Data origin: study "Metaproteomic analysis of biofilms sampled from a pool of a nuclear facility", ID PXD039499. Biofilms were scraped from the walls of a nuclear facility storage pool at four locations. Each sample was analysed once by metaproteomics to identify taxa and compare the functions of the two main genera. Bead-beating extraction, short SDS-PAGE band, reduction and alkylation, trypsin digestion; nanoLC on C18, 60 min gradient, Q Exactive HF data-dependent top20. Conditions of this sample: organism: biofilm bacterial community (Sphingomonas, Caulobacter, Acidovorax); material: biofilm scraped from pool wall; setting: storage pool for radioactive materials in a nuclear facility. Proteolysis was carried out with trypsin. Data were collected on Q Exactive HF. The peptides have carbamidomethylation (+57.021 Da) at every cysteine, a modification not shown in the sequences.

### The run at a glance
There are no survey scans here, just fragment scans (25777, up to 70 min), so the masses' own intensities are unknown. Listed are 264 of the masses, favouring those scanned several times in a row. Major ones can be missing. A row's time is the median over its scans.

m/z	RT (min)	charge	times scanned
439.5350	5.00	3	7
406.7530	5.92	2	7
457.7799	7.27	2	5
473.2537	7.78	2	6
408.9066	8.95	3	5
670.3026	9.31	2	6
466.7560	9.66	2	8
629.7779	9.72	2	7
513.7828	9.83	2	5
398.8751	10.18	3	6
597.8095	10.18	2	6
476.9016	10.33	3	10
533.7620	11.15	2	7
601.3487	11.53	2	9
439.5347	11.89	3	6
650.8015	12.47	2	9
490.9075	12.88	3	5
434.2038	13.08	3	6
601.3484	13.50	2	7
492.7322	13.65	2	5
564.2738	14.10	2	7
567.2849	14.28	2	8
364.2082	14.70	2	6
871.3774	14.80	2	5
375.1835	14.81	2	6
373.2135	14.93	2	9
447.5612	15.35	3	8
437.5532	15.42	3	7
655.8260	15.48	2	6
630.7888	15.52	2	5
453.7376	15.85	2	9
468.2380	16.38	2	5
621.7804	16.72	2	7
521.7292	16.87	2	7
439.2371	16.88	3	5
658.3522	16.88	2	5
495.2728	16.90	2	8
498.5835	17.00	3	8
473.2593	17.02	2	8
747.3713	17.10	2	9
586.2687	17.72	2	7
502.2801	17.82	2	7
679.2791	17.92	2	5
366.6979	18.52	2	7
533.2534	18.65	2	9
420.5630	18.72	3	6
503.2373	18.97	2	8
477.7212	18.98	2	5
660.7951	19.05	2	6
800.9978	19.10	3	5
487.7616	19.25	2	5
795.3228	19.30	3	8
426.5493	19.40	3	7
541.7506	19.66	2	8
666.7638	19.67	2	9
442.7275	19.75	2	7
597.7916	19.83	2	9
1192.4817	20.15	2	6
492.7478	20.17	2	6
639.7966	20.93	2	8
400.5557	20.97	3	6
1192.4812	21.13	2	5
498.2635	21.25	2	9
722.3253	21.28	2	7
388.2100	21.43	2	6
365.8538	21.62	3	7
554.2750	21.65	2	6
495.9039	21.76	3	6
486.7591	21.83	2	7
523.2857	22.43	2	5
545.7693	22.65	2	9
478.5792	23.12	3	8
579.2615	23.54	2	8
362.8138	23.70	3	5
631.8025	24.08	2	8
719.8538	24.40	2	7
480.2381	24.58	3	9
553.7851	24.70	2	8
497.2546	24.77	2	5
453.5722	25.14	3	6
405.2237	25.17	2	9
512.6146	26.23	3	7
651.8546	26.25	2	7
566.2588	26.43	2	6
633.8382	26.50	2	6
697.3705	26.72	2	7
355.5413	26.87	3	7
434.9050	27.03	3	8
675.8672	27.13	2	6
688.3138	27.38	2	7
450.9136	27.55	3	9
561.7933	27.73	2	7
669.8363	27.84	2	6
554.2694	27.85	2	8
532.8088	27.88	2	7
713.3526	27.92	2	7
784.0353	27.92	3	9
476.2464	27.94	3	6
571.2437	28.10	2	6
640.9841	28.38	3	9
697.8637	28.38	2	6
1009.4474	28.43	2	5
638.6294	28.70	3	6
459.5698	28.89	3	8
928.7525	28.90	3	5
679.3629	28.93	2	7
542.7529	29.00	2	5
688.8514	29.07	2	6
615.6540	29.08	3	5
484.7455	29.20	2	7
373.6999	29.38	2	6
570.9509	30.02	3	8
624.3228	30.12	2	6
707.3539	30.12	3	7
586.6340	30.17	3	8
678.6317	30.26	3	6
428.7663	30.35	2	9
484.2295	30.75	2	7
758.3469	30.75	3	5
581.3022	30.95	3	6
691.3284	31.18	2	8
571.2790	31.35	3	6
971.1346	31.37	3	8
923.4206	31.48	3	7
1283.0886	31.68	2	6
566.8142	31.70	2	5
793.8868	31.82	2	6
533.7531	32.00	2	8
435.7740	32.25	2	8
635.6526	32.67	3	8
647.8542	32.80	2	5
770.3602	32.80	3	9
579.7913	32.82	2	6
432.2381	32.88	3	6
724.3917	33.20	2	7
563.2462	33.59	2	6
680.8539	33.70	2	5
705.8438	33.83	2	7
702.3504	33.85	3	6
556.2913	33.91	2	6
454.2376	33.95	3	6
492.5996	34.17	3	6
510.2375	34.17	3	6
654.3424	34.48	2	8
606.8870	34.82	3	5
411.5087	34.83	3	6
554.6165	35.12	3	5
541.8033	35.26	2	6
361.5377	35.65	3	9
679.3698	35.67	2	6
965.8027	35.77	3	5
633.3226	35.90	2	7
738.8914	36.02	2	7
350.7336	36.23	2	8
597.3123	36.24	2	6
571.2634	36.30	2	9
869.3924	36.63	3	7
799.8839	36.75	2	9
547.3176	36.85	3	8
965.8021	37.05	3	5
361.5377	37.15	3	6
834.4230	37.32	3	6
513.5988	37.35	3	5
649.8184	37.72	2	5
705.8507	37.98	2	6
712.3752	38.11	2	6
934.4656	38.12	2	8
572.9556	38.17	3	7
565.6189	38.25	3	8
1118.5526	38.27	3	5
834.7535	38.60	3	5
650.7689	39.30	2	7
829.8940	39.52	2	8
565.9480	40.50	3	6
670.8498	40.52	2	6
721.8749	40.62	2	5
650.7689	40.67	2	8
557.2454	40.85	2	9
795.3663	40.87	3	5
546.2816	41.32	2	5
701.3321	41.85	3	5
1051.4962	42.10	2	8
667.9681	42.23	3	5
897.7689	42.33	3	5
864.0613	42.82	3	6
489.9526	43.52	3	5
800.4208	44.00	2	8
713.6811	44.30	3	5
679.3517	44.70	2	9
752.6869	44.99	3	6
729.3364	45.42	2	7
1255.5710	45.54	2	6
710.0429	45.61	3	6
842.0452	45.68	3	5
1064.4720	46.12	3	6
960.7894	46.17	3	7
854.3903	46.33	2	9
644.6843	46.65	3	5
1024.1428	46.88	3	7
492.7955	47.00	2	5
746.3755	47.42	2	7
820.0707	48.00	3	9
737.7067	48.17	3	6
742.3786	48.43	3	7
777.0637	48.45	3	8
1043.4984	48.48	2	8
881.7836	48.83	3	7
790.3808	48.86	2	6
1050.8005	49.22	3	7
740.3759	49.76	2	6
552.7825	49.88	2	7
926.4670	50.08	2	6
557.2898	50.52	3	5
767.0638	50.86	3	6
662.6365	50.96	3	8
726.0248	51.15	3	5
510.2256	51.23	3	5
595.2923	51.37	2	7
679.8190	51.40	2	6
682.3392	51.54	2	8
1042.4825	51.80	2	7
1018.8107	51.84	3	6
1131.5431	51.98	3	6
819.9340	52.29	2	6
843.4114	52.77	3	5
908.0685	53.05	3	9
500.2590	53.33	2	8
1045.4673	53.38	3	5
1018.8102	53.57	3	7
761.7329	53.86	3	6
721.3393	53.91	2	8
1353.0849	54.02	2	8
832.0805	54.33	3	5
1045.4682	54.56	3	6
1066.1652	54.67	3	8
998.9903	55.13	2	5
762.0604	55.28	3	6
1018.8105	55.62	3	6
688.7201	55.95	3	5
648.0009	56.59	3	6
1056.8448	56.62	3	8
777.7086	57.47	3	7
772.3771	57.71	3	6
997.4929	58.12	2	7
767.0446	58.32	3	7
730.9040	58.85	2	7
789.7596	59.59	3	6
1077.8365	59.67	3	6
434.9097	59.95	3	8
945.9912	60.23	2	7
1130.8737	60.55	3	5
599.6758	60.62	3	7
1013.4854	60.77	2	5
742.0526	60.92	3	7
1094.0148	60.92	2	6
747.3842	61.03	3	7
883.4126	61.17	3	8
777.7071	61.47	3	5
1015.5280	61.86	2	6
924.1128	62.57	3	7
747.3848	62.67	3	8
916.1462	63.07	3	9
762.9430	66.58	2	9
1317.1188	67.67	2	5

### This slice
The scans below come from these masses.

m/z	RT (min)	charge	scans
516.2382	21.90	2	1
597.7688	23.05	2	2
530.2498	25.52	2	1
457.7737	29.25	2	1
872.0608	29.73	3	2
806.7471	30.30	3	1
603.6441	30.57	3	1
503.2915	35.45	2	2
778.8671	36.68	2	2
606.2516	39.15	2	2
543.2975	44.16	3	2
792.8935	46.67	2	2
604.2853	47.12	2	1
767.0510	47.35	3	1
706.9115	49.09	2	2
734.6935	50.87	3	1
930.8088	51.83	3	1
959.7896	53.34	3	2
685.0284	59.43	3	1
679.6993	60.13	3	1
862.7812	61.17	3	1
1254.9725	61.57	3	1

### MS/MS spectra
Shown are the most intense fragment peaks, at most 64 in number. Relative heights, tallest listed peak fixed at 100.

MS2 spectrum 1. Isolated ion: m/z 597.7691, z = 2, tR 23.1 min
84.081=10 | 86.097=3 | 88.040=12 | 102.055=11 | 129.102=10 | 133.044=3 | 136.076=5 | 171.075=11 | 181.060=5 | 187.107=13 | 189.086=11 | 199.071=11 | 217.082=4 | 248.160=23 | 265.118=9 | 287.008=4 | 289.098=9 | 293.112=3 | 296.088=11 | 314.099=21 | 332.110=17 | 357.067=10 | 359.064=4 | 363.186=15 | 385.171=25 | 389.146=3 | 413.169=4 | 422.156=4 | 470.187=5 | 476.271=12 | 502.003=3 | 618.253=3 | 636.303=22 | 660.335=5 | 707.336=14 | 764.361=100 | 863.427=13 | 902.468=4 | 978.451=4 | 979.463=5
Suggested sequence: ESDVGACLDTK
P(correct): 99%
Peaks accounted for:
imm K-17	84.081
imm L/I	86.097
imm D	88.040
a1	102.055
y1-18	129.102
imm C(cam)	133.044
a2	189.086
b2-18	199.071
b2	217.082
y2	248.160
internal-GAC	289.098
b3-18	314.099
b3	332.110
y3	363.186
internal-CLD	389.146
b4-18	413.169
b5-18	470.187
y4	476.271
y5	636.303
y6	707.336
y7	764.361
y8	863.427
y9	978.451

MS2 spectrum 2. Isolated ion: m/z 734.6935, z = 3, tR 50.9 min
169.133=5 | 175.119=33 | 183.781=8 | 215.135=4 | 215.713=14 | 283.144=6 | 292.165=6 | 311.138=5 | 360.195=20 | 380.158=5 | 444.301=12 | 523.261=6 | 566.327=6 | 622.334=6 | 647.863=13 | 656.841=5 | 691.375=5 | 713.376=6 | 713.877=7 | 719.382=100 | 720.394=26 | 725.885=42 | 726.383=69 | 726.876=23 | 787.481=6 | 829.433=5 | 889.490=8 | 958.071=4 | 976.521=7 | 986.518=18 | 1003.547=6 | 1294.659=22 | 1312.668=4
Suggested sequence: YFSINQDQSAASGLPVYNAR selected as M+1
P(correct): 90%
Peaks accounted for:
y1	175.119
a2	283.144
b2	311.138
y3	360.195
b3-18	380.158
y4	523.261
y5	622.334
y6	719.382
y8	889.490
y9	976.521

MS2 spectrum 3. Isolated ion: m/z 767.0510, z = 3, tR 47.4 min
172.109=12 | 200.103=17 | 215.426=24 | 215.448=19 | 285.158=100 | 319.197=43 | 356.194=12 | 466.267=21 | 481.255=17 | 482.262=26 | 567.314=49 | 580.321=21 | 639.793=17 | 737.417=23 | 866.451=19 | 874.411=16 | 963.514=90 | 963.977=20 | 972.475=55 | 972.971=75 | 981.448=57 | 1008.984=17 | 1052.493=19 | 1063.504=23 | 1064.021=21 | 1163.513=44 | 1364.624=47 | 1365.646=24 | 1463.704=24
Suggested sequence: GVQAPVFHVNGDDPEAVTFATK
P(correct): 99%
Peaks accounted for:
internal-QA-28	172.109
internal-QA	200.103
b3	285.158
y3	319.197
b4	356.194
y4	466.267
internal-PVFH	481.255
y9^2	482.262
y5	567.314
internal-PVFHV	580.321
y7	737.417
y8	866.451
y16^2	874.411
y9	963.514
y18-17^2	963.977
y18^2	972.475
y18^2 13C	972.971
y20-17^2	1063.504
y13	1364.624
y14	1463.704

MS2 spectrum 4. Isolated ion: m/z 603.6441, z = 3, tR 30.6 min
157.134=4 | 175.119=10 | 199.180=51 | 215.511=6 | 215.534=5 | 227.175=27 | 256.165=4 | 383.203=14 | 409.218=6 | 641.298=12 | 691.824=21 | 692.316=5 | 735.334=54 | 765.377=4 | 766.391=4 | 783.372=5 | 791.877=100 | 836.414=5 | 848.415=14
Suggested sequence: ILLSTGNETDRAEAYR
P(correct): 99%
Peaks accounted for:
y1	175.119
a2	199.180
b2	227.175
y6^2	383.203
y3	409.218
y11^2	641.298
y12^2	691.824
y13^2	735.334
y14-17^2	783.372
y14^2	791.877
y15^2	848.415

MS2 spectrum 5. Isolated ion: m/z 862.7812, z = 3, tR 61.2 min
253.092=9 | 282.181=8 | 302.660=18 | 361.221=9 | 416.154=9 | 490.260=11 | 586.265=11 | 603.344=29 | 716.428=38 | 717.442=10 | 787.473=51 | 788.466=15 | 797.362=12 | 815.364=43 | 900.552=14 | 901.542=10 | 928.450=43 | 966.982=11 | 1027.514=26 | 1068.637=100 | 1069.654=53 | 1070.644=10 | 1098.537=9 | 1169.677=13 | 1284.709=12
Suggested sequence: DHYGITQIVADSDTPALAILESVR selected as M+2
P(correct): 99%
Peaks accounted for:
b2	253.092
internal-PAL	282.181
y3	361.221
b3	416.154
y4	490.260
b5	586.265
y5	603.344
y6	716.428
y7	787.473
b7-18	797.362
b7	815.364
y8	900.552
b8	928.450
b9	1027.514
y10	1068.637
y11	1169.677
y12	1284.709

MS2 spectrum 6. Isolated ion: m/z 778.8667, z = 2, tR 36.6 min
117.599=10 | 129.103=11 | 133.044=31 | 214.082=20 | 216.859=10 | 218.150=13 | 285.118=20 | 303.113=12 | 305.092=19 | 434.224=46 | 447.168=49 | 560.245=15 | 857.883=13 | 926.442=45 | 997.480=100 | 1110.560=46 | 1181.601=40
Suggested sequence: SGCAAIAYETVTDAK
P(correct): 99%
Peaks accounted for:
y1-18	129.103
imm C(cam)	133.044
y2	218.150
internal-CAA	303.113
b3	305.092
y4	434.224
b5	447.168
b6	560.245
y8	926.442
y9	997.480
y10	1110.560
y11	1181.601

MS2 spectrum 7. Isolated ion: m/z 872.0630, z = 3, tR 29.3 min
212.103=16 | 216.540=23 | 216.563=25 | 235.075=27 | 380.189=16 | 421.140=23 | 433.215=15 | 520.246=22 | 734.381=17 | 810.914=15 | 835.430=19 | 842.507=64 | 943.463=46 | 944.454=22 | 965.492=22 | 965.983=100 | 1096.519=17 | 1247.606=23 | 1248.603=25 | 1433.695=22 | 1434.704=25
Suggested sequence: no confident match

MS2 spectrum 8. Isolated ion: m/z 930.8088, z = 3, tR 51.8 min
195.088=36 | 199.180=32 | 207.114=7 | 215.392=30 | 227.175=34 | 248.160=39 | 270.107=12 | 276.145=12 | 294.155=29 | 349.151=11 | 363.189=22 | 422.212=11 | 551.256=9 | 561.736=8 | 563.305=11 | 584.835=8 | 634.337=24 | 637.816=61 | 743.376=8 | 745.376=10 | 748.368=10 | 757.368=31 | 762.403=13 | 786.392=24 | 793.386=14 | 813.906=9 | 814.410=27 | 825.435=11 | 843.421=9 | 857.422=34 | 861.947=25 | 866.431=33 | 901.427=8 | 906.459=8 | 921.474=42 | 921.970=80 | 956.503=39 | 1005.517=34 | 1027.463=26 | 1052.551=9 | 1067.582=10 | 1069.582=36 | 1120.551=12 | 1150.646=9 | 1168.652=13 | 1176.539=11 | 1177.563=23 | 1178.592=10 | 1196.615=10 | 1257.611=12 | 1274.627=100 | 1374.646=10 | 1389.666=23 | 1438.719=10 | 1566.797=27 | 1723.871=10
Suggested sequence: LILTNSEGQIVYANPGDGSVQATVDTK
P(correct): 99%
Peaks accounted for:
a2	199.180
b2	227.175
y2	248.160
internal-PGD	270.107
internal-YAN	349.151
y3	363.189
y5	563.305
y6	634.337
y13^2	637.816
y7-17	745.376
y7	762.403
b9	956.503
y10	1005.517
b10-17	1052.551
b10	1069.582
y11	1120.551
b11-18	1150.646
b11	1168.652
y12	1177.563
y13-17	1257.611
y13	1274.627

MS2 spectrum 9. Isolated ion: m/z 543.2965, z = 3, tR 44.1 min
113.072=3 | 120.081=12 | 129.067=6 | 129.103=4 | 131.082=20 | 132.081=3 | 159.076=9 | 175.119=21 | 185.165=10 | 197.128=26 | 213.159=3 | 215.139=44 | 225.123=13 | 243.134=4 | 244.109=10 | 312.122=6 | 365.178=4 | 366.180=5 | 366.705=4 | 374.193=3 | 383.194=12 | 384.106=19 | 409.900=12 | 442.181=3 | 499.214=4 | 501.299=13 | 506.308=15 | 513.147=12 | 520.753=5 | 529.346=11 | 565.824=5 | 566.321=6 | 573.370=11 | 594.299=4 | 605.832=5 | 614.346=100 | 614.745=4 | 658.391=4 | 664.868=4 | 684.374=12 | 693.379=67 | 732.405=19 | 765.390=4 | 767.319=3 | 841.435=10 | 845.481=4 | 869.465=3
Suggested sequence: EIGTPERIPEFIAR
P(correct): 99%
Peaks accounted for:
imm F	120.081
internal-GT-28	131.082
internal-GT	159.076
y1	175.119
a2	215.139
b2-18	225.123
b2	243.134
y6^2	366.705
b4-18	383.194
y8^2	501.299
y4	506.308
y9^2	565.824
y9^2 13C	566.321
y10-17^2	605.832
y10^2	614.346
y11^2	664.868
y12-18^2	684.374
y12^2	693.379
y6	732.405
b7-18	765.390
y7	845.481

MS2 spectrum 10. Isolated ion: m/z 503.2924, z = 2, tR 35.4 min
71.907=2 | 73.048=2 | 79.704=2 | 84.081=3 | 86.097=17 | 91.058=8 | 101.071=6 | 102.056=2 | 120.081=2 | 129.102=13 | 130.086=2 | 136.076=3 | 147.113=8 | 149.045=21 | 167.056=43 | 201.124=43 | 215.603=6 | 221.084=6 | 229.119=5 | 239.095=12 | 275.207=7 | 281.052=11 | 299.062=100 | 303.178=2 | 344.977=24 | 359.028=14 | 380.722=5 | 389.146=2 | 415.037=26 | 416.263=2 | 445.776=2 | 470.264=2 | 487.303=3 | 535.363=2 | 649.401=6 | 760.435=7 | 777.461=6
Suggested sequence: DLQNFLKK
P(correct): 95%
Peaks accounted for:
imm K-17	84.081
imm L/I	86.097
imm Q	101.071
imm F	120.081
y1-18	129.102
y1-17	130.086
y1	147.113
a2	201.124
b2	229.119
y2	275.207
y6-17^2	380.722
y7^2	445.776
y4	535.363
y5	649.401
y6-17	760.435
y6	777.461

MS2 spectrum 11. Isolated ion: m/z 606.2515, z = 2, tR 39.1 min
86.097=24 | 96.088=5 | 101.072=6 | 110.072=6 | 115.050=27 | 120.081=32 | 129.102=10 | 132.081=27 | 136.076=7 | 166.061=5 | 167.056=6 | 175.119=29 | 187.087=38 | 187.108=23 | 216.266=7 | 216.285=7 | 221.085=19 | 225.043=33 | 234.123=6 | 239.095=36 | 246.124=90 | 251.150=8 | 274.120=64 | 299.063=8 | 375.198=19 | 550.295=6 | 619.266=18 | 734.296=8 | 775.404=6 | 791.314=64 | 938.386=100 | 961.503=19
Suggested sequence: SWFGDEDAER
P(correct): 99%
Peaks accounted for:
imm F	120.081
y1	175.119
a2	246.124
b2	274.120
y3	375.198
y5	619.266
y6	734.296
y7	791.314
y8	938.386

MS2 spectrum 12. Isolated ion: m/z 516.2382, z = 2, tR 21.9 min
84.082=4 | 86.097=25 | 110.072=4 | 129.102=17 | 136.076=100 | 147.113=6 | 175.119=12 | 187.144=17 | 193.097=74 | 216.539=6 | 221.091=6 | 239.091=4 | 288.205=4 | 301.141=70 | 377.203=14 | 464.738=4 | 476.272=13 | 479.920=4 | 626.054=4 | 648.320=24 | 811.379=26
Suggested sequence: GYYGDVTEK
P(correct): 99%
Peaks accounted for:
imm K-17	84.082
y1-18	129.102
imm Y	136.076
y1	147.113
a2	193.097
b2	221.091
y3	377.203
y4	476.272
y6	648.320
y7	811.379

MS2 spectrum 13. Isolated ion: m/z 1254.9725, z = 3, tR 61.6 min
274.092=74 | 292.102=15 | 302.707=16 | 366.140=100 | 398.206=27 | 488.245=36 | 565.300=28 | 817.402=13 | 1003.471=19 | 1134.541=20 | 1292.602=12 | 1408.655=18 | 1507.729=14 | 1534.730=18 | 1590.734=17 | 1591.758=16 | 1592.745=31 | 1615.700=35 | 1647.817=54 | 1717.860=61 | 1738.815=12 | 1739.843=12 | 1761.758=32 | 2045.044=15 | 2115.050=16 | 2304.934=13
Suggested sequence: HLSNIPDDEITGLEIPTAQPIVYELADDLTPTDR selected as M+1
P(correct): 90%
Peaks accounted for:
y4	488.245
b5	565.300
y7	817.402
y9	1003.471
b10	1134.541
b12	1292.602
y12	1408.655
y13	1507.729
b14	1534.730
b15	1647.817
y15	1717.860
y19	2115.050

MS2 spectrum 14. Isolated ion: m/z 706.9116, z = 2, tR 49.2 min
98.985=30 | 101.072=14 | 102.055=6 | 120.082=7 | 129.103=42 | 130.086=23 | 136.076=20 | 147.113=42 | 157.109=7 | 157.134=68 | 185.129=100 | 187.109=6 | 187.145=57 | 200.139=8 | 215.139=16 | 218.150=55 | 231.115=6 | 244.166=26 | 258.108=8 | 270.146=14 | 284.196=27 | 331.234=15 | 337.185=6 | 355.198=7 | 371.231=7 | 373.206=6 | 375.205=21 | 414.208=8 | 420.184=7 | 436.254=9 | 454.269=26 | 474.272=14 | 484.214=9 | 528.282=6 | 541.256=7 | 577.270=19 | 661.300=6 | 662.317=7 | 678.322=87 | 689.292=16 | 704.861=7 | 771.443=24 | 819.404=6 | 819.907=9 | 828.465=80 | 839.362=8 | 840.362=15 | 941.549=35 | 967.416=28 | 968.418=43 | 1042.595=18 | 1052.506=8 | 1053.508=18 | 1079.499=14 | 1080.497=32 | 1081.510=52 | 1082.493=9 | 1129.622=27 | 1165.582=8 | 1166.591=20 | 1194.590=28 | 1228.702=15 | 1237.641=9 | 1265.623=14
Suggested sequence: AIVSTIGPTVVMPK
P(correct): 99%
Peaks accounted for:
y1-18	129.103
y1-17	130.086
y1	147.113
a2	157.134
b2	185.129
y2	244.166
b3	284.196
internal-GPTV	355.198
b4	371.231
y3	375.205
b5-18	454.269
y4	474.272
internal-PTVVM	528.282
y7	771.443
y8	828.465
y9	941.549
y10	1042.595
y11	1129.622
y12	1228.702

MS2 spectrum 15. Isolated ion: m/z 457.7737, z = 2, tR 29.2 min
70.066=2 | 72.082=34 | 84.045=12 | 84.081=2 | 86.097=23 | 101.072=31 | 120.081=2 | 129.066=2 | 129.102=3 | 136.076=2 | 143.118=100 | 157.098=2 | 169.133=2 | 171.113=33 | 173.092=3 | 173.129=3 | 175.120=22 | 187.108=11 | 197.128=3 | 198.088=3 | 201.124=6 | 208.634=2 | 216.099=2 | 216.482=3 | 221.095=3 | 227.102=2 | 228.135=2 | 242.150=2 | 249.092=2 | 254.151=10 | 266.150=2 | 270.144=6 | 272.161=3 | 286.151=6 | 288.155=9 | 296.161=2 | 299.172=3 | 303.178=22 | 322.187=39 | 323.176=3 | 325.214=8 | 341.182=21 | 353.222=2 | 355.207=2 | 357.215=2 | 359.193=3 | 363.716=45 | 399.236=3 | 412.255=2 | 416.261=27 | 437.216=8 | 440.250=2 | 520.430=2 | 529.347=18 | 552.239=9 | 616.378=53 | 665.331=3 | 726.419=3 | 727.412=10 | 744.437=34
Suggested sequence: AVQSLLQR
P(correct): 99%
Peaks accounted for:
imm V	72.082
imm Q-17	84.045
imm L/I	86.097
imm Q	101.072
a2	143.118
b2	171.113
internal-SL-28	173.129
y1	175.120
internal-QS-18	198.088
internal-SL	201.124
internal-QS	216.099
internal-VQ	228.135
internal-LQ	242.150
y2-17	286.151
b3	299.172
y2	303.178
y6-18^2	363.716
y3-17	399.236
y3	416.261
y4	529.347
y5	616.378
y6-17	727.412
y6	744.437

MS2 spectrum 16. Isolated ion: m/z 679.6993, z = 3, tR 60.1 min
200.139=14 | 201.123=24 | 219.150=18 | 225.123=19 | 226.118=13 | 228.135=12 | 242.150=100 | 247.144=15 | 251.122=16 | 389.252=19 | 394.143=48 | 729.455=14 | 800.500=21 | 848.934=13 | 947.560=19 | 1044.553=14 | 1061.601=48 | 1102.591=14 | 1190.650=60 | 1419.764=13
Suggested sequence: IQVFMDIENFANLLNKK
P(correct): 99%
Peaks accounted for:
internal-QV-28	200.139
internal-VF-28	219.150
b2-17	225.123
internal-QV	228.135
b2	242.150
internal-VF	247.144
y3	389.252
internal-FMD	394.143
y6	729.455
y7	800.500
y14^2	848.934
y8	947.560
y9	1061.601
y10	1190.650

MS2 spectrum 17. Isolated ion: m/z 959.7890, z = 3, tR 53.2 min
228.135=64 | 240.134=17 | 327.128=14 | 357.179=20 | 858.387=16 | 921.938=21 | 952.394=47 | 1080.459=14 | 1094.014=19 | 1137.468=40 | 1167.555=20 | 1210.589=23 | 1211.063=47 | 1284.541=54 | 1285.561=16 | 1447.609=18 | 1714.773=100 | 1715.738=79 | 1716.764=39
Suggested sequence: LNETSFTIEKPGLYFGQCSELCGAR
P(correct): 90%
Peaks accounted for:
b2	228.135
b3	357.179
y16^2	921.938
y8	952.394
y9	1080.459
y10	1137.468
y21^2	1210.589
y11	1284.541
y12	1447.609
y15	1714.773

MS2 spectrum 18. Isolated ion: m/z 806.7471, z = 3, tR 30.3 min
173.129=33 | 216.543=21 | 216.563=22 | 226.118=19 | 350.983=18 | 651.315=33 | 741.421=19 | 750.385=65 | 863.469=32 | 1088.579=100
Suggested sequence: SISASDKAQGAQANPQLVAQYGGR selected as M+1
P(correct): 60%
Peaks accounted for:
a2	173.129
internal-PQ	226.118
y6	651.315
y7	750.385
y8	863.469
y10	1088.579

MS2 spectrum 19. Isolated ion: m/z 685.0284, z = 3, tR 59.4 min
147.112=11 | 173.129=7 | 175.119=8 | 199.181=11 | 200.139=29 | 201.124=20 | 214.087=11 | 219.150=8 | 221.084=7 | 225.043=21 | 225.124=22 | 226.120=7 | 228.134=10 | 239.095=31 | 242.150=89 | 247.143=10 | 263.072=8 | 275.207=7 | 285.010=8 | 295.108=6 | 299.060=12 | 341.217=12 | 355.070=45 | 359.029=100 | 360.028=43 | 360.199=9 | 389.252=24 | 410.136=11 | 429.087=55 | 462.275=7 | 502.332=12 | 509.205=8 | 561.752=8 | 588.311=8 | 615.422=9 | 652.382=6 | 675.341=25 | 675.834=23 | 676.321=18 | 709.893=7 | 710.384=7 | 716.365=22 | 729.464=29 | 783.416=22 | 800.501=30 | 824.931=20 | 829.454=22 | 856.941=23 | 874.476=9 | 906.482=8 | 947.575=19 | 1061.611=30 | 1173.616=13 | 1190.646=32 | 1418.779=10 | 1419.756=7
Against scan 16, this peptide measures about 15.99 Da heavier. Shared peaks include that scan's b2, y3, y6, y7, y8, y9 and y10. Moved by the same mass, divided by the ion's charge: that scan's y14^2 to 856.941.
Suggested sequence: IQVFM[+15.9949]DIENFANLLNKK
P(correct): 99%
Peaks accounted for:
y1	147.112
b2-17	225.124
b2	242.150
y2	275.207
b3	341.217
y3	389.252
internal-FM[+15.9949]D	410.136
y4	502.332
internal-VFM[+15.9949]D	509.205
y5	615.422
y11^2	652.382
y12^2	709.893
y6	729.464
y13^2	783.416
y7	800.501
y14^2	856.941
y15-64^2	874.476
y15^2	906.482
y8	947.575
y9	1061.611
y10-17	1173.616
y10	1190.646
y12	1418.779

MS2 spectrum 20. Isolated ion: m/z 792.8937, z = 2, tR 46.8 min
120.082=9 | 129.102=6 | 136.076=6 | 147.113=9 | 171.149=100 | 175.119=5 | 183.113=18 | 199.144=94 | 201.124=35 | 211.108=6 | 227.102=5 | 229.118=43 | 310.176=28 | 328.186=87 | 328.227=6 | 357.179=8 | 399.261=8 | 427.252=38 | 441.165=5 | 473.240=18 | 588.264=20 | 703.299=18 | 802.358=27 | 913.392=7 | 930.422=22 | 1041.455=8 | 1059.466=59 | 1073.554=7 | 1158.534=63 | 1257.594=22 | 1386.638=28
Suggested sequence: VVEVVEQVDDYYK
P(correct): 99%
Peaks accounted for:
y1-18	129.102
imm Y	136.076
y1	147.113
a2	171.149
b2	199.144
internal-VE-28	201.124
internal-VE-18	211.108
internal-VE	229.118
y2	310.176
b3	328.186
internal-VEQ	357.179
a4	399.261
b4	427.252
y3	473.240
y4	588.264
y5	703.299
y6	802.358
y7-17	913.392
y7	930.422
y8-18	1041.455
y8	1059.466
y9	1158.534
y10	1257.594
y11	1386.638

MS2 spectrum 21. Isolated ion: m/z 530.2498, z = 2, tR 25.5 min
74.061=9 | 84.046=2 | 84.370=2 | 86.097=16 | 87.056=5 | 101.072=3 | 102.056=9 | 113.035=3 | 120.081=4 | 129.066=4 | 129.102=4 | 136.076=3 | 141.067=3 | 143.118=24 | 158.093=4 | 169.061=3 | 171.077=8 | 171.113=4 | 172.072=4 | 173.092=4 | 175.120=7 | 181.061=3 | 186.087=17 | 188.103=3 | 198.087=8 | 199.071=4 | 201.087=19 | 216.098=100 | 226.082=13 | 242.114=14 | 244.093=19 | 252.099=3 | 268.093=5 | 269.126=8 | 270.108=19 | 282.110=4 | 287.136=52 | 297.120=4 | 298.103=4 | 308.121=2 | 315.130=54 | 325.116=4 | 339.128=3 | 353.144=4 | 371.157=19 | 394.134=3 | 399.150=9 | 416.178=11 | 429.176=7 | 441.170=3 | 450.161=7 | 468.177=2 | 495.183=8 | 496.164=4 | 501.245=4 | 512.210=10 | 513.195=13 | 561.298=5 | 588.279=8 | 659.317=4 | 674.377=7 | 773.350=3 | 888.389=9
Suggested sequence: GLDNASYYR selected as M+1
P(correct): 90%
Peaks accounted for:
imm L/I	86.097
imm N	87.056
imm Y	136.076
a2	143.118
y1-17	158.093
b2	171.113
y1	175.120
y3	501.245
y4	588.279
y5	659.317
y7	888.389

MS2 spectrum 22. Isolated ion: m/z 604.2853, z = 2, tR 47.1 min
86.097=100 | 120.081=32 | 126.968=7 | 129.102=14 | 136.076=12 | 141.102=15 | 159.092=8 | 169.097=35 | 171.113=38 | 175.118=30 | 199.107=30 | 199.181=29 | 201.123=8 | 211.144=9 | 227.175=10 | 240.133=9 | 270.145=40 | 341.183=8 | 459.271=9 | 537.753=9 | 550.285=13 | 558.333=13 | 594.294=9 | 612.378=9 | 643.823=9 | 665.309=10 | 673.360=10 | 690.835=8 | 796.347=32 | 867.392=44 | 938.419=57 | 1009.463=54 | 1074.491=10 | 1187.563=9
Suggested sequence: TPAAAMDLMMR
P(correct): 99%
Peaks accounted for:
imm L/I	86.097
internal-PA-28	141.102
internal-PA	169.097
a2	171.113
y1	175.118
b2	199.107
internal-PAA	240.133
b3	270.145
b4	341.183
y4	550.285
y5	665.309
y6	796.347
y7	867.392
y8	938.419
y9	1009.463

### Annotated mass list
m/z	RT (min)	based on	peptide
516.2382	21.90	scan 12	GYYGDVTEK
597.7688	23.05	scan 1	ESDVGACLDTK
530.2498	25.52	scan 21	GLDNASYYR selected as M+1
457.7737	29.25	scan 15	AVQSLLQR
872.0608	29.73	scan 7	not assigned
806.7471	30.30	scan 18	SISASDKAQGAQANPQLVAQYGGR selected as M+1 (uncertain)
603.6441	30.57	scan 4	ILLSTGNETDRAEAYR
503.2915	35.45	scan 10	DLQNFLKK
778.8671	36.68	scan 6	SGCAAIAYETVTDAK
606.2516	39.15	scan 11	SWFGDEDAER
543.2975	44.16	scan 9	EIGTPERIPEFIAR
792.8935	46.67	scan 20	VVEVVEQVDDYYK
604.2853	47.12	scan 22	TPAAAMDLMMR
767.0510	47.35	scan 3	GVQAPVFHVNGDDPEAVTFATK
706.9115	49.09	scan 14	AIVSTIGPTVVMPK
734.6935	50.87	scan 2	YFSINQDQSAASGLPVYNAR selected as M+1
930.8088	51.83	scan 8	LILTNSEGQIVYANPGDGSVQATVDTK
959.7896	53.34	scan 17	LNETSFTIEKPGLYFGQCSELCGAR
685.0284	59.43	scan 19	IQVFM[+15.9949]DIENFANLLNKK
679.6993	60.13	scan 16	IQVFMDIENFANLLNKK
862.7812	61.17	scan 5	DHYGITQIVADSDTPALAILESVR selected as M+2
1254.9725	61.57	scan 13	HLSNIPDDEITGLEIPTAQPIVYELADDLTPTDR selected as M+1